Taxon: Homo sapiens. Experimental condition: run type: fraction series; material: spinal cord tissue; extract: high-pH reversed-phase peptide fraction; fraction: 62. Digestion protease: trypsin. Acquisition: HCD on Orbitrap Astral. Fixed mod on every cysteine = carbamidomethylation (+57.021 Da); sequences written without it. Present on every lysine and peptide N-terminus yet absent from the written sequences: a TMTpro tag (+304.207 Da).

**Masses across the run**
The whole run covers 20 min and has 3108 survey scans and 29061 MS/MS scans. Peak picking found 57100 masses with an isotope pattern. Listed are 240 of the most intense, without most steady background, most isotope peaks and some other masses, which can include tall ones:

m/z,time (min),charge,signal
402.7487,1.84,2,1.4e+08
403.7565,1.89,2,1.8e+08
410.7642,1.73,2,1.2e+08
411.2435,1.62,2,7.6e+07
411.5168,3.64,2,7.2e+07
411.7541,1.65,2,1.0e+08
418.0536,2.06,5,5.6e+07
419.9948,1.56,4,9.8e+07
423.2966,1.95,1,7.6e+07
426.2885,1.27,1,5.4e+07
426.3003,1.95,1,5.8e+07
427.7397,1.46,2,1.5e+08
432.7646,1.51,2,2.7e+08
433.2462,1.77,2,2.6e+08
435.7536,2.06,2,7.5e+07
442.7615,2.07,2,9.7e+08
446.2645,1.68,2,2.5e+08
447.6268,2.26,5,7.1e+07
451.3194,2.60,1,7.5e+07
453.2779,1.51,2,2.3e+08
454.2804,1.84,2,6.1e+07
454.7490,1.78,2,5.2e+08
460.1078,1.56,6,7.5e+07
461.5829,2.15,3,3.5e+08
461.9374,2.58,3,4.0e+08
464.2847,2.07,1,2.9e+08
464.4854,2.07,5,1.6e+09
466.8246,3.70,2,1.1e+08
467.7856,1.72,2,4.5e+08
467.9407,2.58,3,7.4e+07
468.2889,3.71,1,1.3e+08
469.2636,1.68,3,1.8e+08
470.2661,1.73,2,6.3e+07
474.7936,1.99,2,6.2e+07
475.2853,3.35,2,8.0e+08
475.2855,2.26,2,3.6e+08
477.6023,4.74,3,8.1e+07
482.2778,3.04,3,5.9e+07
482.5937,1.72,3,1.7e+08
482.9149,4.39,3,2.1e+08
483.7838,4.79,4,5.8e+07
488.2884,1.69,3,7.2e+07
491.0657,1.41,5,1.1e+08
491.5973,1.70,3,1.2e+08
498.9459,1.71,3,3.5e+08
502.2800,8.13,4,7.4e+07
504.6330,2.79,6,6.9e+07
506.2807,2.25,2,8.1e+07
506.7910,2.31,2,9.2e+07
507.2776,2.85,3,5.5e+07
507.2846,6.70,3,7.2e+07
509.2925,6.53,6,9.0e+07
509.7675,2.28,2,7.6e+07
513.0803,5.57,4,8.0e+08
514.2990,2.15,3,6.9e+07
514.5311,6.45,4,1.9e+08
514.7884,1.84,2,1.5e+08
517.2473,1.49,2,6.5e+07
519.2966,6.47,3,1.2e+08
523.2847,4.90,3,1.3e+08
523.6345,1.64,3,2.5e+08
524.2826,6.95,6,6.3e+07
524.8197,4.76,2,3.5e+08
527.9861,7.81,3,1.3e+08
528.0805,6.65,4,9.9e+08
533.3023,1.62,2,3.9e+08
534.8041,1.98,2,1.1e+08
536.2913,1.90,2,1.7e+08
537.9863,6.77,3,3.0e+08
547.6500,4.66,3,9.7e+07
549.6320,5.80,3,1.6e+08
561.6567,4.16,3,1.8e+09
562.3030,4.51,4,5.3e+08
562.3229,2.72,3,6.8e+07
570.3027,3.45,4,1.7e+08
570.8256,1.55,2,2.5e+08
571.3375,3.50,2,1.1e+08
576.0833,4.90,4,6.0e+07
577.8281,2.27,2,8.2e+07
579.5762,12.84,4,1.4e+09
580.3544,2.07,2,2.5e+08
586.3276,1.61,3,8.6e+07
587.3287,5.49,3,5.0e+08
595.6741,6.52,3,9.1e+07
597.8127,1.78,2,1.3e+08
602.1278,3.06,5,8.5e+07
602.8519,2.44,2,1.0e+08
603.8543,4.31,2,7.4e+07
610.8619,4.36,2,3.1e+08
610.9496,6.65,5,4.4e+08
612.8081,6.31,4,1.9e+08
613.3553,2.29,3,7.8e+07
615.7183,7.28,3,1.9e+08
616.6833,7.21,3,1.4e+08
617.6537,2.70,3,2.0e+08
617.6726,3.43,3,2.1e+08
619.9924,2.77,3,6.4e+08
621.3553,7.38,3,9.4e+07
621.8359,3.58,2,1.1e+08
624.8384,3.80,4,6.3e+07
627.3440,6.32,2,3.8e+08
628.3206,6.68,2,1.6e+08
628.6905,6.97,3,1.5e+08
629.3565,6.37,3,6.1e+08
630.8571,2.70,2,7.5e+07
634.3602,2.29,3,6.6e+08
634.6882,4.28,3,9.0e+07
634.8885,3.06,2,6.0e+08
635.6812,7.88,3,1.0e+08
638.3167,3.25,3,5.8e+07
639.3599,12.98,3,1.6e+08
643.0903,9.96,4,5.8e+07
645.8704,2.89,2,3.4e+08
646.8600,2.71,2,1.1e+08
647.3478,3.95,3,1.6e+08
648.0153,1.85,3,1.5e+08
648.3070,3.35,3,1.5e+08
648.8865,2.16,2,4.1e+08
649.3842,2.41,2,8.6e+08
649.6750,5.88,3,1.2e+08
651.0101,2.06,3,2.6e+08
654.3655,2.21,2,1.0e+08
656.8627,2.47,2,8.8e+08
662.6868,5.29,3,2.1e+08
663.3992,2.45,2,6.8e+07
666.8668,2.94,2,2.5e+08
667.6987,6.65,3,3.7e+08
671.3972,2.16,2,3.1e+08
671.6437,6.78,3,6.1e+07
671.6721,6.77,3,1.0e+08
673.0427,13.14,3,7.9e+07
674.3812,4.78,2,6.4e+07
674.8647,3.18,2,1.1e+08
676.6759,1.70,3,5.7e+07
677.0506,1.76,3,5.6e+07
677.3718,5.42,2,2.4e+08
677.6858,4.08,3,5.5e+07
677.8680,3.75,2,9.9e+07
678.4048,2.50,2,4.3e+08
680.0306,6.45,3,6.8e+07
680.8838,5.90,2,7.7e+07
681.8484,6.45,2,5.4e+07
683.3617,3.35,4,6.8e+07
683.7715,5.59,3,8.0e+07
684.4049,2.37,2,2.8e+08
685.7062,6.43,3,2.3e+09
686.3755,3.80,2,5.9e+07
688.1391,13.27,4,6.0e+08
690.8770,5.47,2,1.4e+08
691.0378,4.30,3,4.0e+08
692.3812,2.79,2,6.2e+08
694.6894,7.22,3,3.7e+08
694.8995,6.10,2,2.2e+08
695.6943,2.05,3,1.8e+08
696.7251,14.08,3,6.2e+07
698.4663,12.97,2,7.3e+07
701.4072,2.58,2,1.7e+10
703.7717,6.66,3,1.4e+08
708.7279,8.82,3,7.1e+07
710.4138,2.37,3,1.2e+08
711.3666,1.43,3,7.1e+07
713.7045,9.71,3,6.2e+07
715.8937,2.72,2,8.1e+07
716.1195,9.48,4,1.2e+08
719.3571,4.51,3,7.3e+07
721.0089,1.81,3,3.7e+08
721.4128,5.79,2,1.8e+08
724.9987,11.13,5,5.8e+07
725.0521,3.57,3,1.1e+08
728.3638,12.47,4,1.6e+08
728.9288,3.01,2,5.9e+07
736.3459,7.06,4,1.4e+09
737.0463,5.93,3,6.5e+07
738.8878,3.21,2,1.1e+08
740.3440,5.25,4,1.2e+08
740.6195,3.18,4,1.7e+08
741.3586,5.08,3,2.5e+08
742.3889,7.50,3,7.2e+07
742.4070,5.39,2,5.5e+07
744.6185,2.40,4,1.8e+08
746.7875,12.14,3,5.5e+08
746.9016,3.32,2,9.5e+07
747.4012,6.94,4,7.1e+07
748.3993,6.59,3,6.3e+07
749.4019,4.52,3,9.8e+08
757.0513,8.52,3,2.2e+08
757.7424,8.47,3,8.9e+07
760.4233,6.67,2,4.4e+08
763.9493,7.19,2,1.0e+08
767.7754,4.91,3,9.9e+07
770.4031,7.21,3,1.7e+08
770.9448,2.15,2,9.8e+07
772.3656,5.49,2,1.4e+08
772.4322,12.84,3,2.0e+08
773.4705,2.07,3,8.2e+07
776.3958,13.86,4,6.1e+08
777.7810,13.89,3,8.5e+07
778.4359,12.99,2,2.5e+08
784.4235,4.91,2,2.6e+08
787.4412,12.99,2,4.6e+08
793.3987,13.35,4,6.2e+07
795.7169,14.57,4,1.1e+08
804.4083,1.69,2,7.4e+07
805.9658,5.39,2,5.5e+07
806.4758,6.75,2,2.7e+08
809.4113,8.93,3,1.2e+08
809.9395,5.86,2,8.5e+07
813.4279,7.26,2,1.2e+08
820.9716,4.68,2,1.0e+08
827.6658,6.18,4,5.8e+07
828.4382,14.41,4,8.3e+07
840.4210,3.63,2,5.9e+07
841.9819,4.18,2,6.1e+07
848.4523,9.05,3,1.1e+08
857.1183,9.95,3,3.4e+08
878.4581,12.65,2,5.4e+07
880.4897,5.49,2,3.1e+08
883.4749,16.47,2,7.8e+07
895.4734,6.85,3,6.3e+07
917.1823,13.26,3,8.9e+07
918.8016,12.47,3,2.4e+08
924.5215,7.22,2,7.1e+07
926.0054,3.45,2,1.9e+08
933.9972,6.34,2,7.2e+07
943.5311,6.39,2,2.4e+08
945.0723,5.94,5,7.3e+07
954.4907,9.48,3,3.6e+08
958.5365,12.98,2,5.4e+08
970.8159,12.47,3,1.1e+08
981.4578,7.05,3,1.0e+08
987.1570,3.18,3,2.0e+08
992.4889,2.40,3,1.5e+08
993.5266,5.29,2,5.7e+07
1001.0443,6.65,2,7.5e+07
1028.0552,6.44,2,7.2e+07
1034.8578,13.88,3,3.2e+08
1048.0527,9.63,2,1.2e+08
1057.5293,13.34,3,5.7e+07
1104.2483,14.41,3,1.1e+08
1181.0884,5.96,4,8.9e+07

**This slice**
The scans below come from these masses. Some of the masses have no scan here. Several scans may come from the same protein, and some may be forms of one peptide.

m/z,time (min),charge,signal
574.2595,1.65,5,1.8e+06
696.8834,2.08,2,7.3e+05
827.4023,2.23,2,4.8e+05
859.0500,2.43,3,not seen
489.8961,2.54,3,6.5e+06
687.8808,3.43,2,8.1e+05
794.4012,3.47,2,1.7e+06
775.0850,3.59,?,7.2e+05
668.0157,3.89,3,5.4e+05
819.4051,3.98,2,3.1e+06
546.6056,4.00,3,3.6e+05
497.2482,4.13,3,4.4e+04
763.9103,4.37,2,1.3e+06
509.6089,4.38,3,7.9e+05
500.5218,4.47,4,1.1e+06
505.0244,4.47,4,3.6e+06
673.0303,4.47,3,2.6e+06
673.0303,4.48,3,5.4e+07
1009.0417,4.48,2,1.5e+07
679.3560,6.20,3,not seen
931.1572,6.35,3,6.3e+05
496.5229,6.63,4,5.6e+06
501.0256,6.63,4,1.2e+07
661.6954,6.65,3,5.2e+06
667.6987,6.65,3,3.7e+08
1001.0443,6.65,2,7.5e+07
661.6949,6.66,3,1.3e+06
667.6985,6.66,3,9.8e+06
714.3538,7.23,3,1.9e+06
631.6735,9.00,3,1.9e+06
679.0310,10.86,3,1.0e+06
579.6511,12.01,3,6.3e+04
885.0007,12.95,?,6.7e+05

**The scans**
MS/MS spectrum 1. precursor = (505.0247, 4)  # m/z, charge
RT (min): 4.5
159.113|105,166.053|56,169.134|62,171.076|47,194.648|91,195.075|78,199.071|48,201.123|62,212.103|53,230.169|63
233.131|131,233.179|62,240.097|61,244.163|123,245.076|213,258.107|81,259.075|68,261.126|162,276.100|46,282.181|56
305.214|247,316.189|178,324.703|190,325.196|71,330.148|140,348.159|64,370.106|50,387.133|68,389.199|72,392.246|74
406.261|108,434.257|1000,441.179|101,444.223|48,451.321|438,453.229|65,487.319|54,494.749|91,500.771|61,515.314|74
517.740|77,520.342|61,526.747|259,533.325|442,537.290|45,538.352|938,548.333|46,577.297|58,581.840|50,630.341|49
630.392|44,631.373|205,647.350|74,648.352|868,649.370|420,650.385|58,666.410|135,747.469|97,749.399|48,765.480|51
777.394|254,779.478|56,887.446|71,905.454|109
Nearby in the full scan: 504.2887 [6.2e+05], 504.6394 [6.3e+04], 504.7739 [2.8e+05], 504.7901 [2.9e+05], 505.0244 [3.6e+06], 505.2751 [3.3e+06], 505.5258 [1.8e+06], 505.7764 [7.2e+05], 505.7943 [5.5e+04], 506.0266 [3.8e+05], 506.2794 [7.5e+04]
Labelled peaks:
- internal LS, 201.123
- internal M[+15.9949]L-CO, 233.131
- internal EQ-H2O, 240.097
- internal DE, 245.076
- internal EQ, 258.107
- internal M[+15.9949]L, 261.126
- internal QM[+15.9949], 276.100
- whole tag, 305.214
- y3-H2O^2, 324.703
- y3-NH3^2, 325.196
- internal M[+15.9949]LS-H2O, 330.148
- internal M[+15.9949]LS, 348.159
- a1, 406.261
- b1, 434.257
- y1, 451.321
- precursor-NH3^4, 500.771
- b2-H2O, 515.314
- y2-H2O, 520.342
- b2, 533.325
- y2, 538.352
- b3-H2O, 630.341
- b3, 648.352
- y3, 666.410
- y4-H2O, 747.469
- a4, 749.399
- y4, 765.480
- b4, 777.394
- b5-H2O, 887.446
- b5, 905.454
Top hit: EVDEQM[+15.9949]LSVQSK
How sure: 0.99

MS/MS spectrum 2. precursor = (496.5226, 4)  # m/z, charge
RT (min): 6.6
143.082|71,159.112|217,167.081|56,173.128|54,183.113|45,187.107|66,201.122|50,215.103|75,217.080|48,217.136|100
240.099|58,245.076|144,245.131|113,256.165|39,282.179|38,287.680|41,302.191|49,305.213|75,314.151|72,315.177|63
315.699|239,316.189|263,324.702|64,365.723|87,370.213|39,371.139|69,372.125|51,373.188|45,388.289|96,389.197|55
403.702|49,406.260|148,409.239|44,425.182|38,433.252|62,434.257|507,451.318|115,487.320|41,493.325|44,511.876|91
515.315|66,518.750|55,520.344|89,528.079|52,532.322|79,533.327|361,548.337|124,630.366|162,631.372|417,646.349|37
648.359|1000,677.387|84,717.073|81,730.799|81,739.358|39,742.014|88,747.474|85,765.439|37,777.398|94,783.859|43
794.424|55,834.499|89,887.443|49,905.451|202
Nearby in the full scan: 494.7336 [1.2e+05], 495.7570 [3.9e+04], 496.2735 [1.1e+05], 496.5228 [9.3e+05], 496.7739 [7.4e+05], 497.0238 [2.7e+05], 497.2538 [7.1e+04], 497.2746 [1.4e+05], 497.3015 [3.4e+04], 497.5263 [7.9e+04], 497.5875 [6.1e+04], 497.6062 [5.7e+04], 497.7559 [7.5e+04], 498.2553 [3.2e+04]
Relative to scan 1, the neutral mass is about 34.01 Da lighter. Shared peaks include that scan's b1, b2, b3, b4, b5 and y1.
Labelled peaks:
- internal SV-CO, 159.112
- internal LS-CO, 173.128
- internal LS-H2O, 183.113
- internal SV, 187.107
- internal LS, 201.122
- internal VD, 215.103
- internal DE-CO, 217.080
- internal ML-CO, 217.136
- internal DE, 245.076
- internal ML, 245.131
- whole tag, 305.213
- y3-H2O^2, 315.699
- y3-NH3^2, 316.189
- y3^2, 324.702
- y4-NH3^2, 365.723
- internal QML, 373.188
- a1, 406.260
- y5-NH3^2, 409.239
- b1, 434.257
- y1, 451.318
- b2-H2O, 515.315
- y2, 520.344
- b2, 533.327
- y3-NH3, 631.372
- b3, 648.359
- y4, 747.474
- b4, 777.398
- y5, 834.499
- b5-H2O, 887.443
- b5, 905.451
Top hit: EVDEQMLSVQS[-18.0106]K
How sure: 0.90

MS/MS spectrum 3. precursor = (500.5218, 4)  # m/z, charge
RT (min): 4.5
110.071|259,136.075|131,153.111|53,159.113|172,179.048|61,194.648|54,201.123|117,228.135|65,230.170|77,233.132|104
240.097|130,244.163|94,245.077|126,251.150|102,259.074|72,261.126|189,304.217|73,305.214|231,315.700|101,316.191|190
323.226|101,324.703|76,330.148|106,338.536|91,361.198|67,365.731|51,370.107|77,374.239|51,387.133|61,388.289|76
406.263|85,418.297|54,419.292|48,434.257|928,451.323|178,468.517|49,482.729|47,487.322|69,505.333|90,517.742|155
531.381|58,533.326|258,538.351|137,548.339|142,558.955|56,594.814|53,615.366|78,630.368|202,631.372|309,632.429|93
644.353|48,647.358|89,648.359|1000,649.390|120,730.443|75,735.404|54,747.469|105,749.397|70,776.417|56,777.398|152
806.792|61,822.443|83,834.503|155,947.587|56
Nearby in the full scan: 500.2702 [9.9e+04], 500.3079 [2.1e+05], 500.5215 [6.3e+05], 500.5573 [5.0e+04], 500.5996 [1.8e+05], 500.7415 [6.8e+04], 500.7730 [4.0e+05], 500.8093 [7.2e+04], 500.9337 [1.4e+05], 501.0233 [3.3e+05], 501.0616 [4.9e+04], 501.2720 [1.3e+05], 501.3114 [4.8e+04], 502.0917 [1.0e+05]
Labelled peaks:
- internal LS, 201.123
- internal VQ, 228.135
- internal M[+15.9949]L-CO, 233.132
- internal DE, 245.077
- internal M[+15.9949]L, 261.126
- whole tag, 305.214
- y3-H2O^2, 315.700
- y3-NH3^2, 316.191
- y3^2, 324.703
- y4^2, 374.239
- a1, 406.263
- b1, 434.257
- y1, 451.323
- a2, 505.333
- b2, 533.326
- y3-NH3, 631.372
- b3, 648.359
- y4-NH3, 730.443
- y4, 747.469
- a4, 749.397
- b4, 777.398
- y5, 834.503
- y6, 947.587
Top hit: EVDEQM[+15.9949]LSVQS[-18.0106]K
How sure: 0.25
Other possibilities: EVDEQM[+15.9949]LS[-18.0106]VQSK, probability 0.20
Localization is not certain.

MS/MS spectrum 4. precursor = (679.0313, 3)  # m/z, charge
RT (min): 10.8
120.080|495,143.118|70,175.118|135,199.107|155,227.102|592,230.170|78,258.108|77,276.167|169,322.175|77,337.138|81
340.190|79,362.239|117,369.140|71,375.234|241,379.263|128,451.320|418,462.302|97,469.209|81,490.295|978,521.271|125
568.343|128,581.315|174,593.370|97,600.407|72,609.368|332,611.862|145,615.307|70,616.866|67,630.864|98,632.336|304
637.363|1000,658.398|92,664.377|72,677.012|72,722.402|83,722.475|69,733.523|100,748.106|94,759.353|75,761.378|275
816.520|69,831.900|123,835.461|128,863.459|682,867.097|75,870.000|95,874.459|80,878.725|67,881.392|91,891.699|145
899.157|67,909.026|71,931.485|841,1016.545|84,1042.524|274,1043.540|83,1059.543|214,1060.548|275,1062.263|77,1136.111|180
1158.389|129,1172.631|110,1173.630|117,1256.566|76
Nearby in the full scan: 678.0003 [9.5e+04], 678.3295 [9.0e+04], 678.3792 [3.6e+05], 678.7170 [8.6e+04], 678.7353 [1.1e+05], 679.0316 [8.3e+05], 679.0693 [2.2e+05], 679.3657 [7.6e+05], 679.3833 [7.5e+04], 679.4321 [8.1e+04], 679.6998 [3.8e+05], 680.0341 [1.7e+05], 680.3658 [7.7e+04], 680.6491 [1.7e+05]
Labelled peaks:
- immonium F, 120.080
- y1, 175.118
- internal PE-CO, 199.107
- internal PE, 227.102
- internal EQ, 258.108
- y2, 276.167
- b1, 362.239
- y3, 375.234
- a2, 462.302
- b2, 490.295
- y9-H2O^2, 521.271
- a3, 609.368
- y5-NH3, 615.307
- y5, 632.336
- b3, 637.363
- y6, 761.378
- a5, 835.461
- b5, 863.459
- y7, 874.459
- y8, 931.485
- y9-NH3, 1042.524
- y9, 1059.543
- y9 isotope, 1060.548
- y10, 1172.631
- y10 isotope, 1173.630
Top hit: GQFPELQGLEQEVTR
How sure: 0.99

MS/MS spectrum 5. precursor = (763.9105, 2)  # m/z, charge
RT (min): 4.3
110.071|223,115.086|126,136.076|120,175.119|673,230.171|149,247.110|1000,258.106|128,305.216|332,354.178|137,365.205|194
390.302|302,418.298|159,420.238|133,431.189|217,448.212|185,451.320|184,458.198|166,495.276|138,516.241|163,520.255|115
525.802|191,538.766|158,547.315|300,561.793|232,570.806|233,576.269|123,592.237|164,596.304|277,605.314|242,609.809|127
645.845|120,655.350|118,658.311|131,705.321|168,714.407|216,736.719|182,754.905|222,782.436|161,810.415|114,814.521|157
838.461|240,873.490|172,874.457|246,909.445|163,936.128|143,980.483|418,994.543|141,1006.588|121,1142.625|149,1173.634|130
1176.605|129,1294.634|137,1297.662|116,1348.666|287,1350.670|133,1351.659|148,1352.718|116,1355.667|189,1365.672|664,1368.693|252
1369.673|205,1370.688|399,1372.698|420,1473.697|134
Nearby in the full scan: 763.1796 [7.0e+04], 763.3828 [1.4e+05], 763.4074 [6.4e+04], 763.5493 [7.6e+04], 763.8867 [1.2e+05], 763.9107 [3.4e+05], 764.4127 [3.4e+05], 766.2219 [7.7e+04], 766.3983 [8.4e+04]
Labelled peaks:
- immonium Y, 136.076
- y1, 175.119
- internal EAG, 258.106
- whole tag, 305.216
- a1, 390.302
- b1, 418.298
- y4-NH3, 431.189
- y4, 448.212
- y5, 576.269
- precursor-H2O^2, 754.905
- b5, 838.461
- y8, 909.445
- y9, 980.483
- b10, 1352.718
Top hit: IEAGYIQTGDR
How sure: 0.99

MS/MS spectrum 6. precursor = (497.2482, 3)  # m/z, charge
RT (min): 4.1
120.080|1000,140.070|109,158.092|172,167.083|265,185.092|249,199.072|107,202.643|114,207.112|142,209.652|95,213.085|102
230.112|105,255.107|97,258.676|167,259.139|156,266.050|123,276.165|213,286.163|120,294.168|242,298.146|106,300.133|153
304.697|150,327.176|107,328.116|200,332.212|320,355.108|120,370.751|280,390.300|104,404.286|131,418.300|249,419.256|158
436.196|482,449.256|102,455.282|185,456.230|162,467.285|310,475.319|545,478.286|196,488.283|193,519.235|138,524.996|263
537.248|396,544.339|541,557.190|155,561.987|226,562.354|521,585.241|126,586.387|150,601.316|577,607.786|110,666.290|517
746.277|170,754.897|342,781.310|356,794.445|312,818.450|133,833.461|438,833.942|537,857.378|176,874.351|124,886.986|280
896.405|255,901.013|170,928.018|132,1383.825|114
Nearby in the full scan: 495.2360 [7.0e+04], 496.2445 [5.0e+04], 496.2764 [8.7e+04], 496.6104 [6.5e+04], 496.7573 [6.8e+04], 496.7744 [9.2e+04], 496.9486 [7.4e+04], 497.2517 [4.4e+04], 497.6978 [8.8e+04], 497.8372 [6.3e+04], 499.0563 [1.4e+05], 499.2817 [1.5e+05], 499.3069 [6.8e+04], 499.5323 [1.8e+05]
Labelled peaks:
- immonium F, 120.080
- y1-NH3, 158.092
- y2-NH3, 259.139
- y2, 276.165
- a1, 390.300
- b1, 418.300
- y3, 436.196
- b2, 475.319
- y4-H2O, 519.235
- y4, 537.248
- b3-H2O, 544.339
- b3, 562.354
- y5, 666.290
- y6, 781.310
Top hit: IGSFDETCTR
How sure: 0.99

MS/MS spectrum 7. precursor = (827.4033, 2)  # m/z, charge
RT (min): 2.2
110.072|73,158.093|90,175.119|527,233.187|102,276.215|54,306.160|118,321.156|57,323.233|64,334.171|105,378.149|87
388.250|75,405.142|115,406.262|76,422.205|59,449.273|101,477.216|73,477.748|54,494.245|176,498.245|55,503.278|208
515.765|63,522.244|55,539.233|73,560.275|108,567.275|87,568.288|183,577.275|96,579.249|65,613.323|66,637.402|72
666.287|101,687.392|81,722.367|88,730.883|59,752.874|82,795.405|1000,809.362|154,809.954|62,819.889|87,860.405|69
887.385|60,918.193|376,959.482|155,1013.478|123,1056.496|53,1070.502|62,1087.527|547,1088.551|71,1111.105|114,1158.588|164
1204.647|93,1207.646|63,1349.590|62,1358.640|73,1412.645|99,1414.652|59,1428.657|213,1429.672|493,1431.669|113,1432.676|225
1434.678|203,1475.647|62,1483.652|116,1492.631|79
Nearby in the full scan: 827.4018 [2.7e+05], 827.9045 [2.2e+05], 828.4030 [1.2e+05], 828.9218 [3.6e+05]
Labelled peaks:
- y1-NH3, 158.093
- y1, 175.119
- b2-CH4SO, 503.278
- y4, 560.275
- b2, 567.275
- precursor-CH4SO^2, 795.405
- y6, 860.405
- y7, 959.482
- y8-NH3, 1070.502
- y8, 1087.527
- b7-CH4SO, 1158.588
Top hit: M[+15.9949]DQVNWQQER
How sure: 0.99

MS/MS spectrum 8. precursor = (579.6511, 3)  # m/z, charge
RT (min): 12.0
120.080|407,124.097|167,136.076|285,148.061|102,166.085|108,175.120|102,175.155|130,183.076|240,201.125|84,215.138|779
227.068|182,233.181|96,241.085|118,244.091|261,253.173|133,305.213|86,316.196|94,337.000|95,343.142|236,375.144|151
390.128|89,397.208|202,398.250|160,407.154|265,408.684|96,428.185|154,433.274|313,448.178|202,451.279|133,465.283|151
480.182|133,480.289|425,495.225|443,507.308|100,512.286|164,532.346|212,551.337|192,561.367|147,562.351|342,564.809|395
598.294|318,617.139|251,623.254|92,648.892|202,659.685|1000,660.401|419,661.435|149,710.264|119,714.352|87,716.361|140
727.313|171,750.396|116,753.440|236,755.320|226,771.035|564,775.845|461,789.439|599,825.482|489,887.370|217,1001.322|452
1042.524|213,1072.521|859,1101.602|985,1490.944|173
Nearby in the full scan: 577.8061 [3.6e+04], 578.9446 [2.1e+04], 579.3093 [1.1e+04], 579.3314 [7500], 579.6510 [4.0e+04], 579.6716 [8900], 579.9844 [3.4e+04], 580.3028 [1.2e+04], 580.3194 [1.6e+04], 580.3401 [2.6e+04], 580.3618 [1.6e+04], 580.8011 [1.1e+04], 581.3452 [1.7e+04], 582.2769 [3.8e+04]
Labelled peaks:
- immonium Y, 136.076
- y2, 215.138
- whole tag, 305.213
- b1, 433.274
- b2, 532.346
- b3, 660.401
- b4, 789.439
Top hit: QVQEYQDLLTPV
How sure: 0.65

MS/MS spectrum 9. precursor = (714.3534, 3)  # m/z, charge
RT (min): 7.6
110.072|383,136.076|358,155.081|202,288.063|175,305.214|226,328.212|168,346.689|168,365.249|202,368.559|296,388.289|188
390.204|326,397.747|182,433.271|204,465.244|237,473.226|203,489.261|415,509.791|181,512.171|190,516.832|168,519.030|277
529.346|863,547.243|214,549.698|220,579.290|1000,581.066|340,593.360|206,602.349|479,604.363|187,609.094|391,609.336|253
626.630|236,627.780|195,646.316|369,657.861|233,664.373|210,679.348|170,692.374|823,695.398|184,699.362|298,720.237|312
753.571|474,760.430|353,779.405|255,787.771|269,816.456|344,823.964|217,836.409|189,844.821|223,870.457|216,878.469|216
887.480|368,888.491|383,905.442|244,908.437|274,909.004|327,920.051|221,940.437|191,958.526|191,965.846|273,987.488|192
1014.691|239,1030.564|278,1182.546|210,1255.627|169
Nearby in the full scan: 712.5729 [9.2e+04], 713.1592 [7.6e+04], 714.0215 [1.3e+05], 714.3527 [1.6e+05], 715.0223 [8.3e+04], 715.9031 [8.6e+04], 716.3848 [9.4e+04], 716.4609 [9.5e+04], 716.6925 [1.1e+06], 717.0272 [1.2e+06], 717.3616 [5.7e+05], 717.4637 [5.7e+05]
Labelled peaks:
- whole tag, 305.214
- b1, 465.244
- y5, 529.346
- b3, 579.290
- a4, 664.373
- b4, 692.374
- b5, 779.405
- y8, 816.456
- y9-NH3, 870.457
- y9, 887.480
- y9 isotope, 888.491
- y10, 958.526
Top hit: CGGLSCN[+0.9840]GAAATADLALGR selected as M+1
How sure: 0.90

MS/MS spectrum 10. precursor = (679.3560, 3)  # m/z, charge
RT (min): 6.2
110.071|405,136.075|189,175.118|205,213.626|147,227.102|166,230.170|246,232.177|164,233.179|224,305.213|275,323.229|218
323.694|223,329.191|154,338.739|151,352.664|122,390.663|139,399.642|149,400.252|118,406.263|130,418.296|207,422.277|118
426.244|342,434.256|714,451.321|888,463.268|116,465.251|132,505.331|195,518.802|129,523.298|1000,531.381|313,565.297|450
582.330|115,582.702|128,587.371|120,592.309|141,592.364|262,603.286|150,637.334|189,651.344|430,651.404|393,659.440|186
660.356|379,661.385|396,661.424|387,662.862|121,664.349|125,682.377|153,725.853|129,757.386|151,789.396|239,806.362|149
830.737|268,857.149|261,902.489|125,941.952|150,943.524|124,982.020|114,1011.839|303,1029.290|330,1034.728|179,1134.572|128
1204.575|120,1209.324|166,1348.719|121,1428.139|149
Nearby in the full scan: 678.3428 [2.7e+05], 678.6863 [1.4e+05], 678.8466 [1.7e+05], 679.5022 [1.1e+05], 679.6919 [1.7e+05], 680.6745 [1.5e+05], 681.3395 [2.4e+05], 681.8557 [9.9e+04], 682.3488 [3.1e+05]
Labelled peaks:
- immonium H, 110.071
- y1, 175.118
- y4^2, 213.626
- whole tag, 305.213
- y3, 329.191
- b1, 418.296
- y4, 426.244
- y5, 523.298
- b2, 531.381
- b3, 659.440
- y6, 660.356
- b10^2, 757.386
- y7, 789.396
- y8, 902.489
- b7, 1134.572
Top hit: ILQCAEDIEHPPPGR
How sure: 0.99

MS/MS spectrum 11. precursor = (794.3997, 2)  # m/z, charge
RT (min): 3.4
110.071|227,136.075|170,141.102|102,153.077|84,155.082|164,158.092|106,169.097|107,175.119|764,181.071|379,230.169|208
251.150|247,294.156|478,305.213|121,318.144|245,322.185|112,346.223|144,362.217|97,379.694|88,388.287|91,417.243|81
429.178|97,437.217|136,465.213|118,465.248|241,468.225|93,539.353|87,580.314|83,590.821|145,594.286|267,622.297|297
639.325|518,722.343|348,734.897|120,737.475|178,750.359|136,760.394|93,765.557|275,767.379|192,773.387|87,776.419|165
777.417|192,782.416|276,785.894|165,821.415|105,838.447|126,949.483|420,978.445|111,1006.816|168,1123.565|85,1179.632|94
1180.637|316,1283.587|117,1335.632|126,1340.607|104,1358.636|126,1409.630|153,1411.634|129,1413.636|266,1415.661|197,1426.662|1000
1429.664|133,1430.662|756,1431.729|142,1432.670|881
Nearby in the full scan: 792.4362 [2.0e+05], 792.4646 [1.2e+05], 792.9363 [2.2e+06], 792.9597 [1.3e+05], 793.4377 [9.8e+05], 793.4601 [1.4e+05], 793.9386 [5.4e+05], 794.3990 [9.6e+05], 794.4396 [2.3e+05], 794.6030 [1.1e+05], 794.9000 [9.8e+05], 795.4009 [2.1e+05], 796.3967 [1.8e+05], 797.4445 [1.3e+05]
Labelled peaks:
- immonium Y, 136.075
- y1-NH3, 158.092
- y1, 175.119
- whole tag, 305.213
- internal PGY, 318.144
- y2, 322.185
- internal PGYF, 465.213
- b1, 465.248
- y3-NH3, 468.225
- b2, 594.286
- y5-NH3, 622.297
- y5, 639.325
- b3, 722.343
- y6-NH3, 750.359
- y6, 767.379
- precursor-NH3^2, 785.894
- b4, 821.415
- b5, 949.483
- y9, 1123.565
Top hit: CEQVQPGYFR
How sure: 0.99

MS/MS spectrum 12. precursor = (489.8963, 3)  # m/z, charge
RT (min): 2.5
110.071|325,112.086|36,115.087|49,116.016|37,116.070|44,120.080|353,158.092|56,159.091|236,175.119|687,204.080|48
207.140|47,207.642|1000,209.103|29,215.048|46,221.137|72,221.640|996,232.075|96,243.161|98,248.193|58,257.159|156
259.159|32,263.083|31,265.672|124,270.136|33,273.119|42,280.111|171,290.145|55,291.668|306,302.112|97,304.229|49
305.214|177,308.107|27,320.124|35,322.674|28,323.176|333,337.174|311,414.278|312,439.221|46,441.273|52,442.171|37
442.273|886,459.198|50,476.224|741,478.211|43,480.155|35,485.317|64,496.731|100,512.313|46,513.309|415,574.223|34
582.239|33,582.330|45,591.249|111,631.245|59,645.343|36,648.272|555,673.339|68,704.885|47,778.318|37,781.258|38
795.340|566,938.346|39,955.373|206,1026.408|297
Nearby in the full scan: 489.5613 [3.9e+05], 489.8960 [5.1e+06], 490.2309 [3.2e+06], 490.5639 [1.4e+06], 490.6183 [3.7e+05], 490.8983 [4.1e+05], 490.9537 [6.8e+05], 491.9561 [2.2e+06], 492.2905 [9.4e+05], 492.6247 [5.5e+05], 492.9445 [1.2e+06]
Labelled peaks:
- immonium H, 110.071
- immonium R-NH3, 112.086
- immonium F, 120.080
- y1-NH3, 158.092
- immonium W, 159.091
- y1, 175.119
- internal AC-CO, 204.080
- b1^2, 221.640
- internal AC, 232.075
- b2^2, 257.159
- y2-NH3, 273.119
- internal CF-CO, 280.111
- y2, 290.145
- internal DW, 302.112
- whole tag, 305.214
- internal CF, 308.107
- internal FGD, 320.124
- b3^2, 337.174
- a1, 414.278
- b5^2, 439.221
- b1, 442.273
- y3-NH3, 459.198
- y3, 476.224
- internal CFGD, 480.155
- a2, 485.317
- b6^2, 496.731
- b2, 513.309
- y4-NH3, 574.223
- y4, 591.249
- y5-NH3, 631.245
- a3, 645.343
- y5, 648.272
- b3, 673.339
- y6-NH3, 778.318
- y6, 795.340
- y7-NH3, 938.346
- y7, 955.373
- y8, 1026.408
Top hit: HACFGDWDR
How sure: 0.99

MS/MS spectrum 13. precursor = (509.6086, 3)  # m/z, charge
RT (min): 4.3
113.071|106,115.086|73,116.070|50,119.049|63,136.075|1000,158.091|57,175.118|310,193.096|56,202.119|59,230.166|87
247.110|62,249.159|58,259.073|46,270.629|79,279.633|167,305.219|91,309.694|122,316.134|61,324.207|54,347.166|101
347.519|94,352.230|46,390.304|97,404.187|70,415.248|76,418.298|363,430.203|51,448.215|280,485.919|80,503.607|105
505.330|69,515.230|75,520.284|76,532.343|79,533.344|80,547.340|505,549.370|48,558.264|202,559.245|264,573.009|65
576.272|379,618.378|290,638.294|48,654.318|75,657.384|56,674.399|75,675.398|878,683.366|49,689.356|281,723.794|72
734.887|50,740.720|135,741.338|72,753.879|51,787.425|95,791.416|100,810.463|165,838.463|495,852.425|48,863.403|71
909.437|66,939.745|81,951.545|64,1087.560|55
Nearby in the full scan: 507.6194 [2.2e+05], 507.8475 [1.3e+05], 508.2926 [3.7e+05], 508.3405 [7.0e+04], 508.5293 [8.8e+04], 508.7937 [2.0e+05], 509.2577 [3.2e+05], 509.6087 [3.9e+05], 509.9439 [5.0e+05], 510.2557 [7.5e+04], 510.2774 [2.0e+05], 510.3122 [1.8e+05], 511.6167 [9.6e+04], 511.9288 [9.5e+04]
The same neutral mass as scan 5, in a different charge state and at about the same time. Shared peaks include scan 5's b1, b5, y1, y4, y5 and y8.
Labelled peaks:
- immonium Y, 136.075
- y1-NH3, 158.091
- y1, 175.118
- y5-H2O^2, 279.633
- y3, 347.166
- a1, 390.304
- b1, 418.298
- y4-H2O, 430.203
- y4, 448.215
- precursor-H2O^3, 503.607
- b2, 547.340
- y5-H2O, 558.264
- y5-NH3, 559.245
- y5, 576.272
- b3, 618.378
- b4-H2O, 657.384
- b4, 675.398
- y6, 689.356
- a5, 810.463
- b5, 838.463
- y7, 852.425
- y8, 909.437
- b6, 951.545
Top hit: IEAGYIQTGDR
How sure: 0.99

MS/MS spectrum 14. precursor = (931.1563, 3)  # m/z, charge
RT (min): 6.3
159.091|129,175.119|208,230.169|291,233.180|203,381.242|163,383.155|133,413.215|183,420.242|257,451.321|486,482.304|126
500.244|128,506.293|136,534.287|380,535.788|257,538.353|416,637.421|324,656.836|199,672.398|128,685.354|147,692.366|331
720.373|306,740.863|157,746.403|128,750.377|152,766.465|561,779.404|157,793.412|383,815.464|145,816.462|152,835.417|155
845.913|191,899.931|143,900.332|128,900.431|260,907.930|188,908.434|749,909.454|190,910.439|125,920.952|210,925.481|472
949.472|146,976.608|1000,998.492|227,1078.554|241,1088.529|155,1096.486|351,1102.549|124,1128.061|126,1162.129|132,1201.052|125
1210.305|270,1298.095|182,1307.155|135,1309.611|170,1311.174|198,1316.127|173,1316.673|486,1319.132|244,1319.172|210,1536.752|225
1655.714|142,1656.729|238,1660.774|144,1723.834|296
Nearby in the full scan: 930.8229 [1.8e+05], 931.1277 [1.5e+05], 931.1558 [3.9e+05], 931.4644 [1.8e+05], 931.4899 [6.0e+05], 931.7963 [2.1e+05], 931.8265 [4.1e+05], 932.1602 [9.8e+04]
Labelled peaks:
- immonium W, 159.091
- b1, 420.242
- y1, 451.321
- a2, 506.293
- b2, 534.287
- y2, 538.353
- y3, 637.421
- a3, 692.366
- b3, 720.373
- y4, 766.465
- b9^2, 793.412
- b11-NH3^2, 899.931
- b11-NH3^2 isotope, 900.431
- b11^2, 908.434
- precursor-NH3^3, 925.481
- y6, 976.608
- b7, 1096.486
Top hit: DNWSSSDGKDDPIEVSK
How sure: 0.99

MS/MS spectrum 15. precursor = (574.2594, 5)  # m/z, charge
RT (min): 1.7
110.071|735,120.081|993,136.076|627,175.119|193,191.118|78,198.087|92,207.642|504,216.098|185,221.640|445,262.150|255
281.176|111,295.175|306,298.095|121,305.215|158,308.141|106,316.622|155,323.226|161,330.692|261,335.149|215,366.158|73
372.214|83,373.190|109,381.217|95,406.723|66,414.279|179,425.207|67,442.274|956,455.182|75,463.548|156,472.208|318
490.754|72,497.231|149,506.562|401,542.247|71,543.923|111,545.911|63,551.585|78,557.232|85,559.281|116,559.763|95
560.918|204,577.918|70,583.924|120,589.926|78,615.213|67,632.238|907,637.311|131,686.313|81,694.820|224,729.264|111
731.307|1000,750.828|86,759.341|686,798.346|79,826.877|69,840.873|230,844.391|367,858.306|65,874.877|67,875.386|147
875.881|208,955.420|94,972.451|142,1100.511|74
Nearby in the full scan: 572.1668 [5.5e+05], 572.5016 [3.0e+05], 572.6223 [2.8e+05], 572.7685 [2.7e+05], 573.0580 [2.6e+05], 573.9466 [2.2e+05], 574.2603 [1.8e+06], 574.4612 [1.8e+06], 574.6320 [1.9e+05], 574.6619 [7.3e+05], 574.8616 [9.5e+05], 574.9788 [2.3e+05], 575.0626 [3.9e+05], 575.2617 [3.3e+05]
Labelled peaks:
- immonium H, 110.071
- immonium F, 120.081
- immonium Y, 136.076
- y1, 175.119
- internal SQ-H2O, 198.087
- internal SQ, 216.098
- b1^2, 221.640
- b2^2, 295.175
- internal CH, 298.095
- whole tag, 305.215
- y4^2, 316.622
- b3^2, 330.692
- y2, 335.149
- y5^2, 366.158
- b4-H2O^2, 372.214
- internal IVC, 373.190
- b4^2, 381.217
- a1, 414.279
- b8^3, 425.207
- b1, 442.274
- y3-NH3, 455.182
- b9^3, 463.548
- y3, 472.208
- b10^3, 506.562
- y8-NH3^2, 542.247
- b11^3, 560.918
- b12^3, 589.926
- y4-NH3, 615.213
- y4, 632.238
- b8^2, 637.311
- b9-NH3^2, 686.313
- b9^2, 694.820
- y5, 731.307
- b10-NH3^2, 750.828
- b10^2, 759.341
- b11^2, 840.873
- y6, 844.391
- b12-H2O^2, 875.386
- b12-NH3^2, 875.881
- y7-NH3, 955.420
- y7, 972.451
- y8, 1100.511
Top hit: HFATSCHQDEYSQQIVCHCR
How sure: 0.99

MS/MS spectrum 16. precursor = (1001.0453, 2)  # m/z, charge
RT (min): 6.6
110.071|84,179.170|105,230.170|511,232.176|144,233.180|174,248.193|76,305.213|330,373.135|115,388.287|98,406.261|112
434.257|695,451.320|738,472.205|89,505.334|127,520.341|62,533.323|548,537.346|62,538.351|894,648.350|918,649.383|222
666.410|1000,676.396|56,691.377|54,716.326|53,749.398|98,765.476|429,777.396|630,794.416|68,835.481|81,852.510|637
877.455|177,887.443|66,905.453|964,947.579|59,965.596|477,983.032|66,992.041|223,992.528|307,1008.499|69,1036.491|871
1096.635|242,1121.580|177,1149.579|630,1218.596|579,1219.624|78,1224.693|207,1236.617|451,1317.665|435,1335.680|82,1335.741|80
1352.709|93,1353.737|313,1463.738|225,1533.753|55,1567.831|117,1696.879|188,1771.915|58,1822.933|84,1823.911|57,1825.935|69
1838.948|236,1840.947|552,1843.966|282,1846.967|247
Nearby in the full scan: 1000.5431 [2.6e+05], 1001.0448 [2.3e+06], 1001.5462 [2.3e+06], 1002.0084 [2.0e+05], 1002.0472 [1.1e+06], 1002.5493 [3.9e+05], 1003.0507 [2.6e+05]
Relative to scan 1, the neutral mass is about 15.99 Da lighter. Shared peaks include scan 1's b2, b3, b4, b5, y1, y2, y3 and y4.
Labelled peaks:
- whole tag, 305.213
- internal DEQ, 373.135
- a1, 406.261
- b1, 434.257
- y1, 451.320
- internal VDEQ, 472.205
- a2, 505.334
- y2-H2O, 520.341
- b2, 533.323
- y2, 538.351
- b3, 648.350
- y3-NH3, 649.383
- y3, 666.410
- a4, 749.398
- y4, 765.476
- b4, 777.396
- y5-NH3, 835.481
- y5, 852.510
- a5, 877.455
- b5-H2O, 887.443
- b5, 905.453
- y6-H2O, 947.579
- y6, 965.596
- precursor-H2O^2, 992.041
- precursor-NH3^2, 992.528
- a6, 1008.499
- b6, 1036.491
- y7, 1096.635
- a7, 1121.580
- b7, 1149.579
- b8-H2O, 1218.596
- y8, 1224.693
- b8, 1236.617
- b9-H2O, 1317.665
- b9, 1335.680
- y9, 1353.737
- b10, 1463.738
- b11-NH3, 1533.753
- y11, 1567.831
Top hit: EVDEQMLSVQSK
How sure: 0.99

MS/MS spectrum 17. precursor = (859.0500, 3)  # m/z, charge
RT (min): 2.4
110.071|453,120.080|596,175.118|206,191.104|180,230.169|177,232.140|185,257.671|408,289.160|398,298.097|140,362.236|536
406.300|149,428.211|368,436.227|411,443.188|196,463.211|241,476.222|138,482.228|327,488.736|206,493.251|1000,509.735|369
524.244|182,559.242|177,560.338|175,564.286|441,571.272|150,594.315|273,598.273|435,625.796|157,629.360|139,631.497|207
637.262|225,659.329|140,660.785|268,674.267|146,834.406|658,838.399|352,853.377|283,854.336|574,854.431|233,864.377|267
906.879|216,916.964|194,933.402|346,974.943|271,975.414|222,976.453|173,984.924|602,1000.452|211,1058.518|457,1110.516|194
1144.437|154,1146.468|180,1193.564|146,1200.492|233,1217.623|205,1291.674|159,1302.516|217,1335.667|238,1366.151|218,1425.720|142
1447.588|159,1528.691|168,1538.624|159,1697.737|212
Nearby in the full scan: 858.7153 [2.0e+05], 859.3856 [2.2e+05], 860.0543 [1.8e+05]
Labelled peaks:
- immonium H, 110.071
- immonium F, 120.080
- y1, 175.118
- y2, 232.140
- y3, 289.160
- b1, 362.236
- y4, 436.227
- y5-NH3, 476.222
- y5, 493.251
- b3, 560.338
- y6, 564.286
- b5, 834.406
- y9-NH3, 1000.452
- b7, 1110.516
- b8-H2O, 1193.564
- y13-NH3, 1447.588
Top hit: GPTCNEFTGQ[+0.9840]CHCRAGFGGR selected as M+1
How sure: 0.90

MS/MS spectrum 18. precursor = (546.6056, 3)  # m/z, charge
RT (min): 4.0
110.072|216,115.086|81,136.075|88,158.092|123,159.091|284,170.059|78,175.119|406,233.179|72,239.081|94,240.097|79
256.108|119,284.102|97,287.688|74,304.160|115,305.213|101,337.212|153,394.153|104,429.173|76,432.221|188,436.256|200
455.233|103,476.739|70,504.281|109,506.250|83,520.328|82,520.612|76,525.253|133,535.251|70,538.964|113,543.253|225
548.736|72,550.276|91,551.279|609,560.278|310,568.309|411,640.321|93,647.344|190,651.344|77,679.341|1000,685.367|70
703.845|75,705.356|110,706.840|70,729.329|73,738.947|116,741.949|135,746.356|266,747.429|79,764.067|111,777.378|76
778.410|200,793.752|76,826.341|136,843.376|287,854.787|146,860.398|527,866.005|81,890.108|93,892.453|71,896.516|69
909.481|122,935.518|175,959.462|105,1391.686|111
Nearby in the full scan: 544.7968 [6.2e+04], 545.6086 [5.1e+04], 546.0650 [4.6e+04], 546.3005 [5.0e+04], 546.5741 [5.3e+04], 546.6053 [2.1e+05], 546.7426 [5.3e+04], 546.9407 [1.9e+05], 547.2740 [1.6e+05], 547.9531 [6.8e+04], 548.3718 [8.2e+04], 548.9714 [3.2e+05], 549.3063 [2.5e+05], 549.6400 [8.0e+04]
Against scan 7, this peptide measures about 16.00 Da lighter. Recurring here: that scan's y1, y4, y6 and y7. Shifted by that mass: that scan's b2 to 551.279.
Labelled peaks:
- y1-NH3, 158.092
- immonium W, 159.091
- y1, 175.119
- y2, 304.160
- whole tag, 305.213
- y3, 432.221
- b1, 436.256
- y4-NH3, 543.253
- b2, 551.279
- y4, 560.278
- a3, 651.344
- b3, 679.341
- y5-NH3, 729.329
- y5, 746.356
- b4, 778.410
- y6-NH3, 843.376
- y6, 860.398
- b5, 892.453
- y7, 959.462
Top hit: MDQVNWQQER
How sure: 0.99

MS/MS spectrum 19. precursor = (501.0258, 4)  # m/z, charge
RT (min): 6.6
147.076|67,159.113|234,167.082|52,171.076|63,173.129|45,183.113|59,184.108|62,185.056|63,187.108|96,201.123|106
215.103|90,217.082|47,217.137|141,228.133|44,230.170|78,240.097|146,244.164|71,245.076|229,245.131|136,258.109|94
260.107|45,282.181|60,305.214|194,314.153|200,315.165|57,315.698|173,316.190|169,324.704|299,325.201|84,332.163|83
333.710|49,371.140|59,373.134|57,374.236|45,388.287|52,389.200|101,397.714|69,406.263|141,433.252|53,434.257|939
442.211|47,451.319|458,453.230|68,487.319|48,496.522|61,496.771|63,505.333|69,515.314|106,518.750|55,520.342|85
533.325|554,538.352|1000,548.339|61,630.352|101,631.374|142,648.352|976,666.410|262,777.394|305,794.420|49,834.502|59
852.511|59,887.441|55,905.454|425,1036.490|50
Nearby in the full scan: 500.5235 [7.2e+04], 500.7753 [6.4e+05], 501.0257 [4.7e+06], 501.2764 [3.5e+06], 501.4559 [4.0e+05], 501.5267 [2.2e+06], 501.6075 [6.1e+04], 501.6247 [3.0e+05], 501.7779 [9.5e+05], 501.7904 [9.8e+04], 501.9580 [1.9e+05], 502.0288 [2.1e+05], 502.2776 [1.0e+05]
Same neutral mass as scan 16, at another charge and at about the same time. Recurring here: that scan's b3, b4, b5, b6, y1, y2, y3 and y5.
Labelled peaks:
- internal SV-CO, 159.113
- internal LS-CO, 173.129
- internal LS-H2O, 183.113
- internal SV, 187.108
- internal LS, 201.123
- internal VD, 215.103
- internal DE-CO, 217.082
- internal ML-CO, 217.137
- internal VQ, 228.133
- internal EQ-H2O, 240.097
- internal DE, 245.076
- internal ML, 245.131
- internal EQ, 258.109
- internal QM, 260.107
- whole tag, 305.214
- internal MLS-H2O, 314.153
- internal SVQ, 315.165
- y3-H2O^2, 324.704
- internal MLS, 332.163
- y3^2, 333.710
- internal DEQ, 373.134
- y4-H2O^2, 374.236
- a1, 406.263
- b1, 434.257
- y1, 451.319
- precursor-H2O^4, 496.522
- precursor-NH3^4, 496.771
- a2, 505.333
- b2-H2O, 515.314
- y2-H2O, 520.342
- b2, 533.325
- y2, 538.352
- b3, 648.352
- y3, 666.410
- b4, 777.394
- y5-H2O, 834.502
- y5, 852.511
- b5-H2O, 887.441
- b5, 905.454
- b6, 1036.490
Top hit: EVDEQMLSVQSK
How sure: 0.99

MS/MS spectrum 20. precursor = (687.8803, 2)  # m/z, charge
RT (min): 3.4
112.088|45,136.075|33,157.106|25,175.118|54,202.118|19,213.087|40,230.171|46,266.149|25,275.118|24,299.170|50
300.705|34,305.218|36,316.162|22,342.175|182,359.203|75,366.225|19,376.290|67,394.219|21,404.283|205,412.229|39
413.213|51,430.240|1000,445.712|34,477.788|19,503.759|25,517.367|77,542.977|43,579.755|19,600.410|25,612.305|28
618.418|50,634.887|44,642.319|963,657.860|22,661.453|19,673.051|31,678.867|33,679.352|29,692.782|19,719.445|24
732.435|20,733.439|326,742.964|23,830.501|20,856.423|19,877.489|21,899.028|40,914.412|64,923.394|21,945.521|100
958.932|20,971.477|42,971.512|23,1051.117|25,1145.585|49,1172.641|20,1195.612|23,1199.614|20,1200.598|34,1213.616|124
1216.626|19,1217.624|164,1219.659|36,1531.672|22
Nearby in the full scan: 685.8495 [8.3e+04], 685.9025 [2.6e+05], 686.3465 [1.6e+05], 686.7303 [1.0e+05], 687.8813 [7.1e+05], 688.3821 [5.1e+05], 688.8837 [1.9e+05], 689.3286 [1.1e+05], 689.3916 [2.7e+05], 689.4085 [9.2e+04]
Labelled peaks:
- immonium R-NH3, 112.088
- y1-H2O, 157.106
- y1, 175.118
- internal DP, 213.087
- y3-NH3, 342.175
- y3, 359.203
- a1, 376.290
- b1, 404.283
- y4-H2O, 412.229
- y4-NH3, 413.213
- y4, 430.240
- b2, 517.367
- b3-H2O, 600.410
- b3, 618.418
- y6, 642.319
- precursor-H2O^2, 678.867
- b4, 733.439
- b5, 830.501
- b6, 945.521
- y9, 971.477
Top hit: VLTDPDAPSR
How sure: 0.99

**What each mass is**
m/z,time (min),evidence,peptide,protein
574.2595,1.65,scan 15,HFATSCHQDEYSQQIVCHCR,LAMB2
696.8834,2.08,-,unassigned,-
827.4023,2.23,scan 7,M[+15.9949]DQVNWQQER,HBS1L
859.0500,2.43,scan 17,GPTCNEFTGQ[+0.9840]CHCRAGFGGR selected as M+1,LAMB2
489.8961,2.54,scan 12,HACFGDWDR,LAMB2
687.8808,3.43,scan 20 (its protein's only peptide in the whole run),VLTDPDAPSR,PEBP1 (rests on one peptide)
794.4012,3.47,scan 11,CEQVQPGYFR,LAMB2
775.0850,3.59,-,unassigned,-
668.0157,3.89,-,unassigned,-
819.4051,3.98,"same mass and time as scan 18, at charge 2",MDQVNWQQER,HBS1L
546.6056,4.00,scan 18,MDQVNWQQER,HBS1L
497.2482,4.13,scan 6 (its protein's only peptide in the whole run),IGSFDETCTR,PDPK1 (or a close relative) (rests on one peptide)
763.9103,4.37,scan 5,IEAGYIQTGDR,HBS1L
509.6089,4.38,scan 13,IEAGYIQTGDR,HBS1L
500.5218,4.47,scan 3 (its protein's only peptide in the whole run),EVDEQM[+15.9949]LSVQS[-18.0106]K (only a guess),"TUBB4A, if the peptide is right (rests on one peptide)"
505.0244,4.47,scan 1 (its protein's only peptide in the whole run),EVDEQM[+15.9949]LSVQSK,TUBB4A (rests on one peptide)
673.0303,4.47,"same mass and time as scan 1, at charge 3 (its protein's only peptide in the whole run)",EVDEQM[+15.9949]LSVQSK,TUBB4A (rests on one peptide)
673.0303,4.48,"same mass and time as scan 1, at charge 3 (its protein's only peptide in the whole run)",EVDEQM[+15.9949]LSVQSK,TUBB4A (rests on one peptide)
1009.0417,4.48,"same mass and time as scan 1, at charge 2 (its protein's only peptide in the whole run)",EVDEQM[+15.9949]LSVQSK,TUBB4A (rests on one peptide)
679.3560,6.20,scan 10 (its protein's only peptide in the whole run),ILQCAEDIEHPPPGR,TAGLN3 (rests on one peptide)
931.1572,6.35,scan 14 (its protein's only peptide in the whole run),DNWSSSDGKDDPIEVSK,NUP133 (rests on one peptide)
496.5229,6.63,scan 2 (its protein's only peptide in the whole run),EVDEQMLSVQS[-18.0106]K,TUBB4A (rests on one peptide)
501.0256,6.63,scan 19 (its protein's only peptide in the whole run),EVDEQMLSVQSK,TUBB4A (rests on one peptide)
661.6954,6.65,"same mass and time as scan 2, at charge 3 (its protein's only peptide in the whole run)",EVDEQMLSVQS[-18.0106]K,TUBB4A (rests on one peptide)
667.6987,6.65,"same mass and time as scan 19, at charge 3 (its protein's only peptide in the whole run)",EVDEQMLSVQSK,TUBB4A (rests on one peptide)
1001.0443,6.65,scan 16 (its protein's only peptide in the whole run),EVDEQMLSVQSK,TUBB4A (rests on one peptide)
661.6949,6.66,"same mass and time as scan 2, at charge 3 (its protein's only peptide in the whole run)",EVDEQMLSVQS[-18.0106]K,TUBB4A (rests on one peptide)
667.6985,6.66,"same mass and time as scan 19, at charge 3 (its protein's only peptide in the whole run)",EVDEQMLSVQSK,TUBB4A (rests on one peptide)
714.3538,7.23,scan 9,CGGLSCN[+0.9840]GAAATADLALGR selected as M+1,LAMB2
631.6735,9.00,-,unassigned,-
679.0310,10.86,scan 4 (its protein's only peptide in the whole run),GQFPELQGLEQEVTR,RIPOR1 (rests on one peptide)
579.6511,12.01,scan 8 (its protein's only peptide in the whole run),QVQEYQDLLTPV (uncertain),"PHKB, if the peptide is right (rests on one peptide)"
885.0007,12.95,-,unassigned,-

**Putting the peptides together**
- Scans 5, 7, 13 and 18: 2 peptides of HBS1-like protein (HBS1L, Q9Y450). These scans cover residues 408-417 and 509-519 of its 684 residues.
- Scans 9, 11, 12, 15 and 17: 5 peptides of Laminin subunit beta-2 (LAMB2, P55268). These scans cover residues 552-561, 938-957, 1104-1123, 1191-1199 and 1437-1455 of its 1798 residues.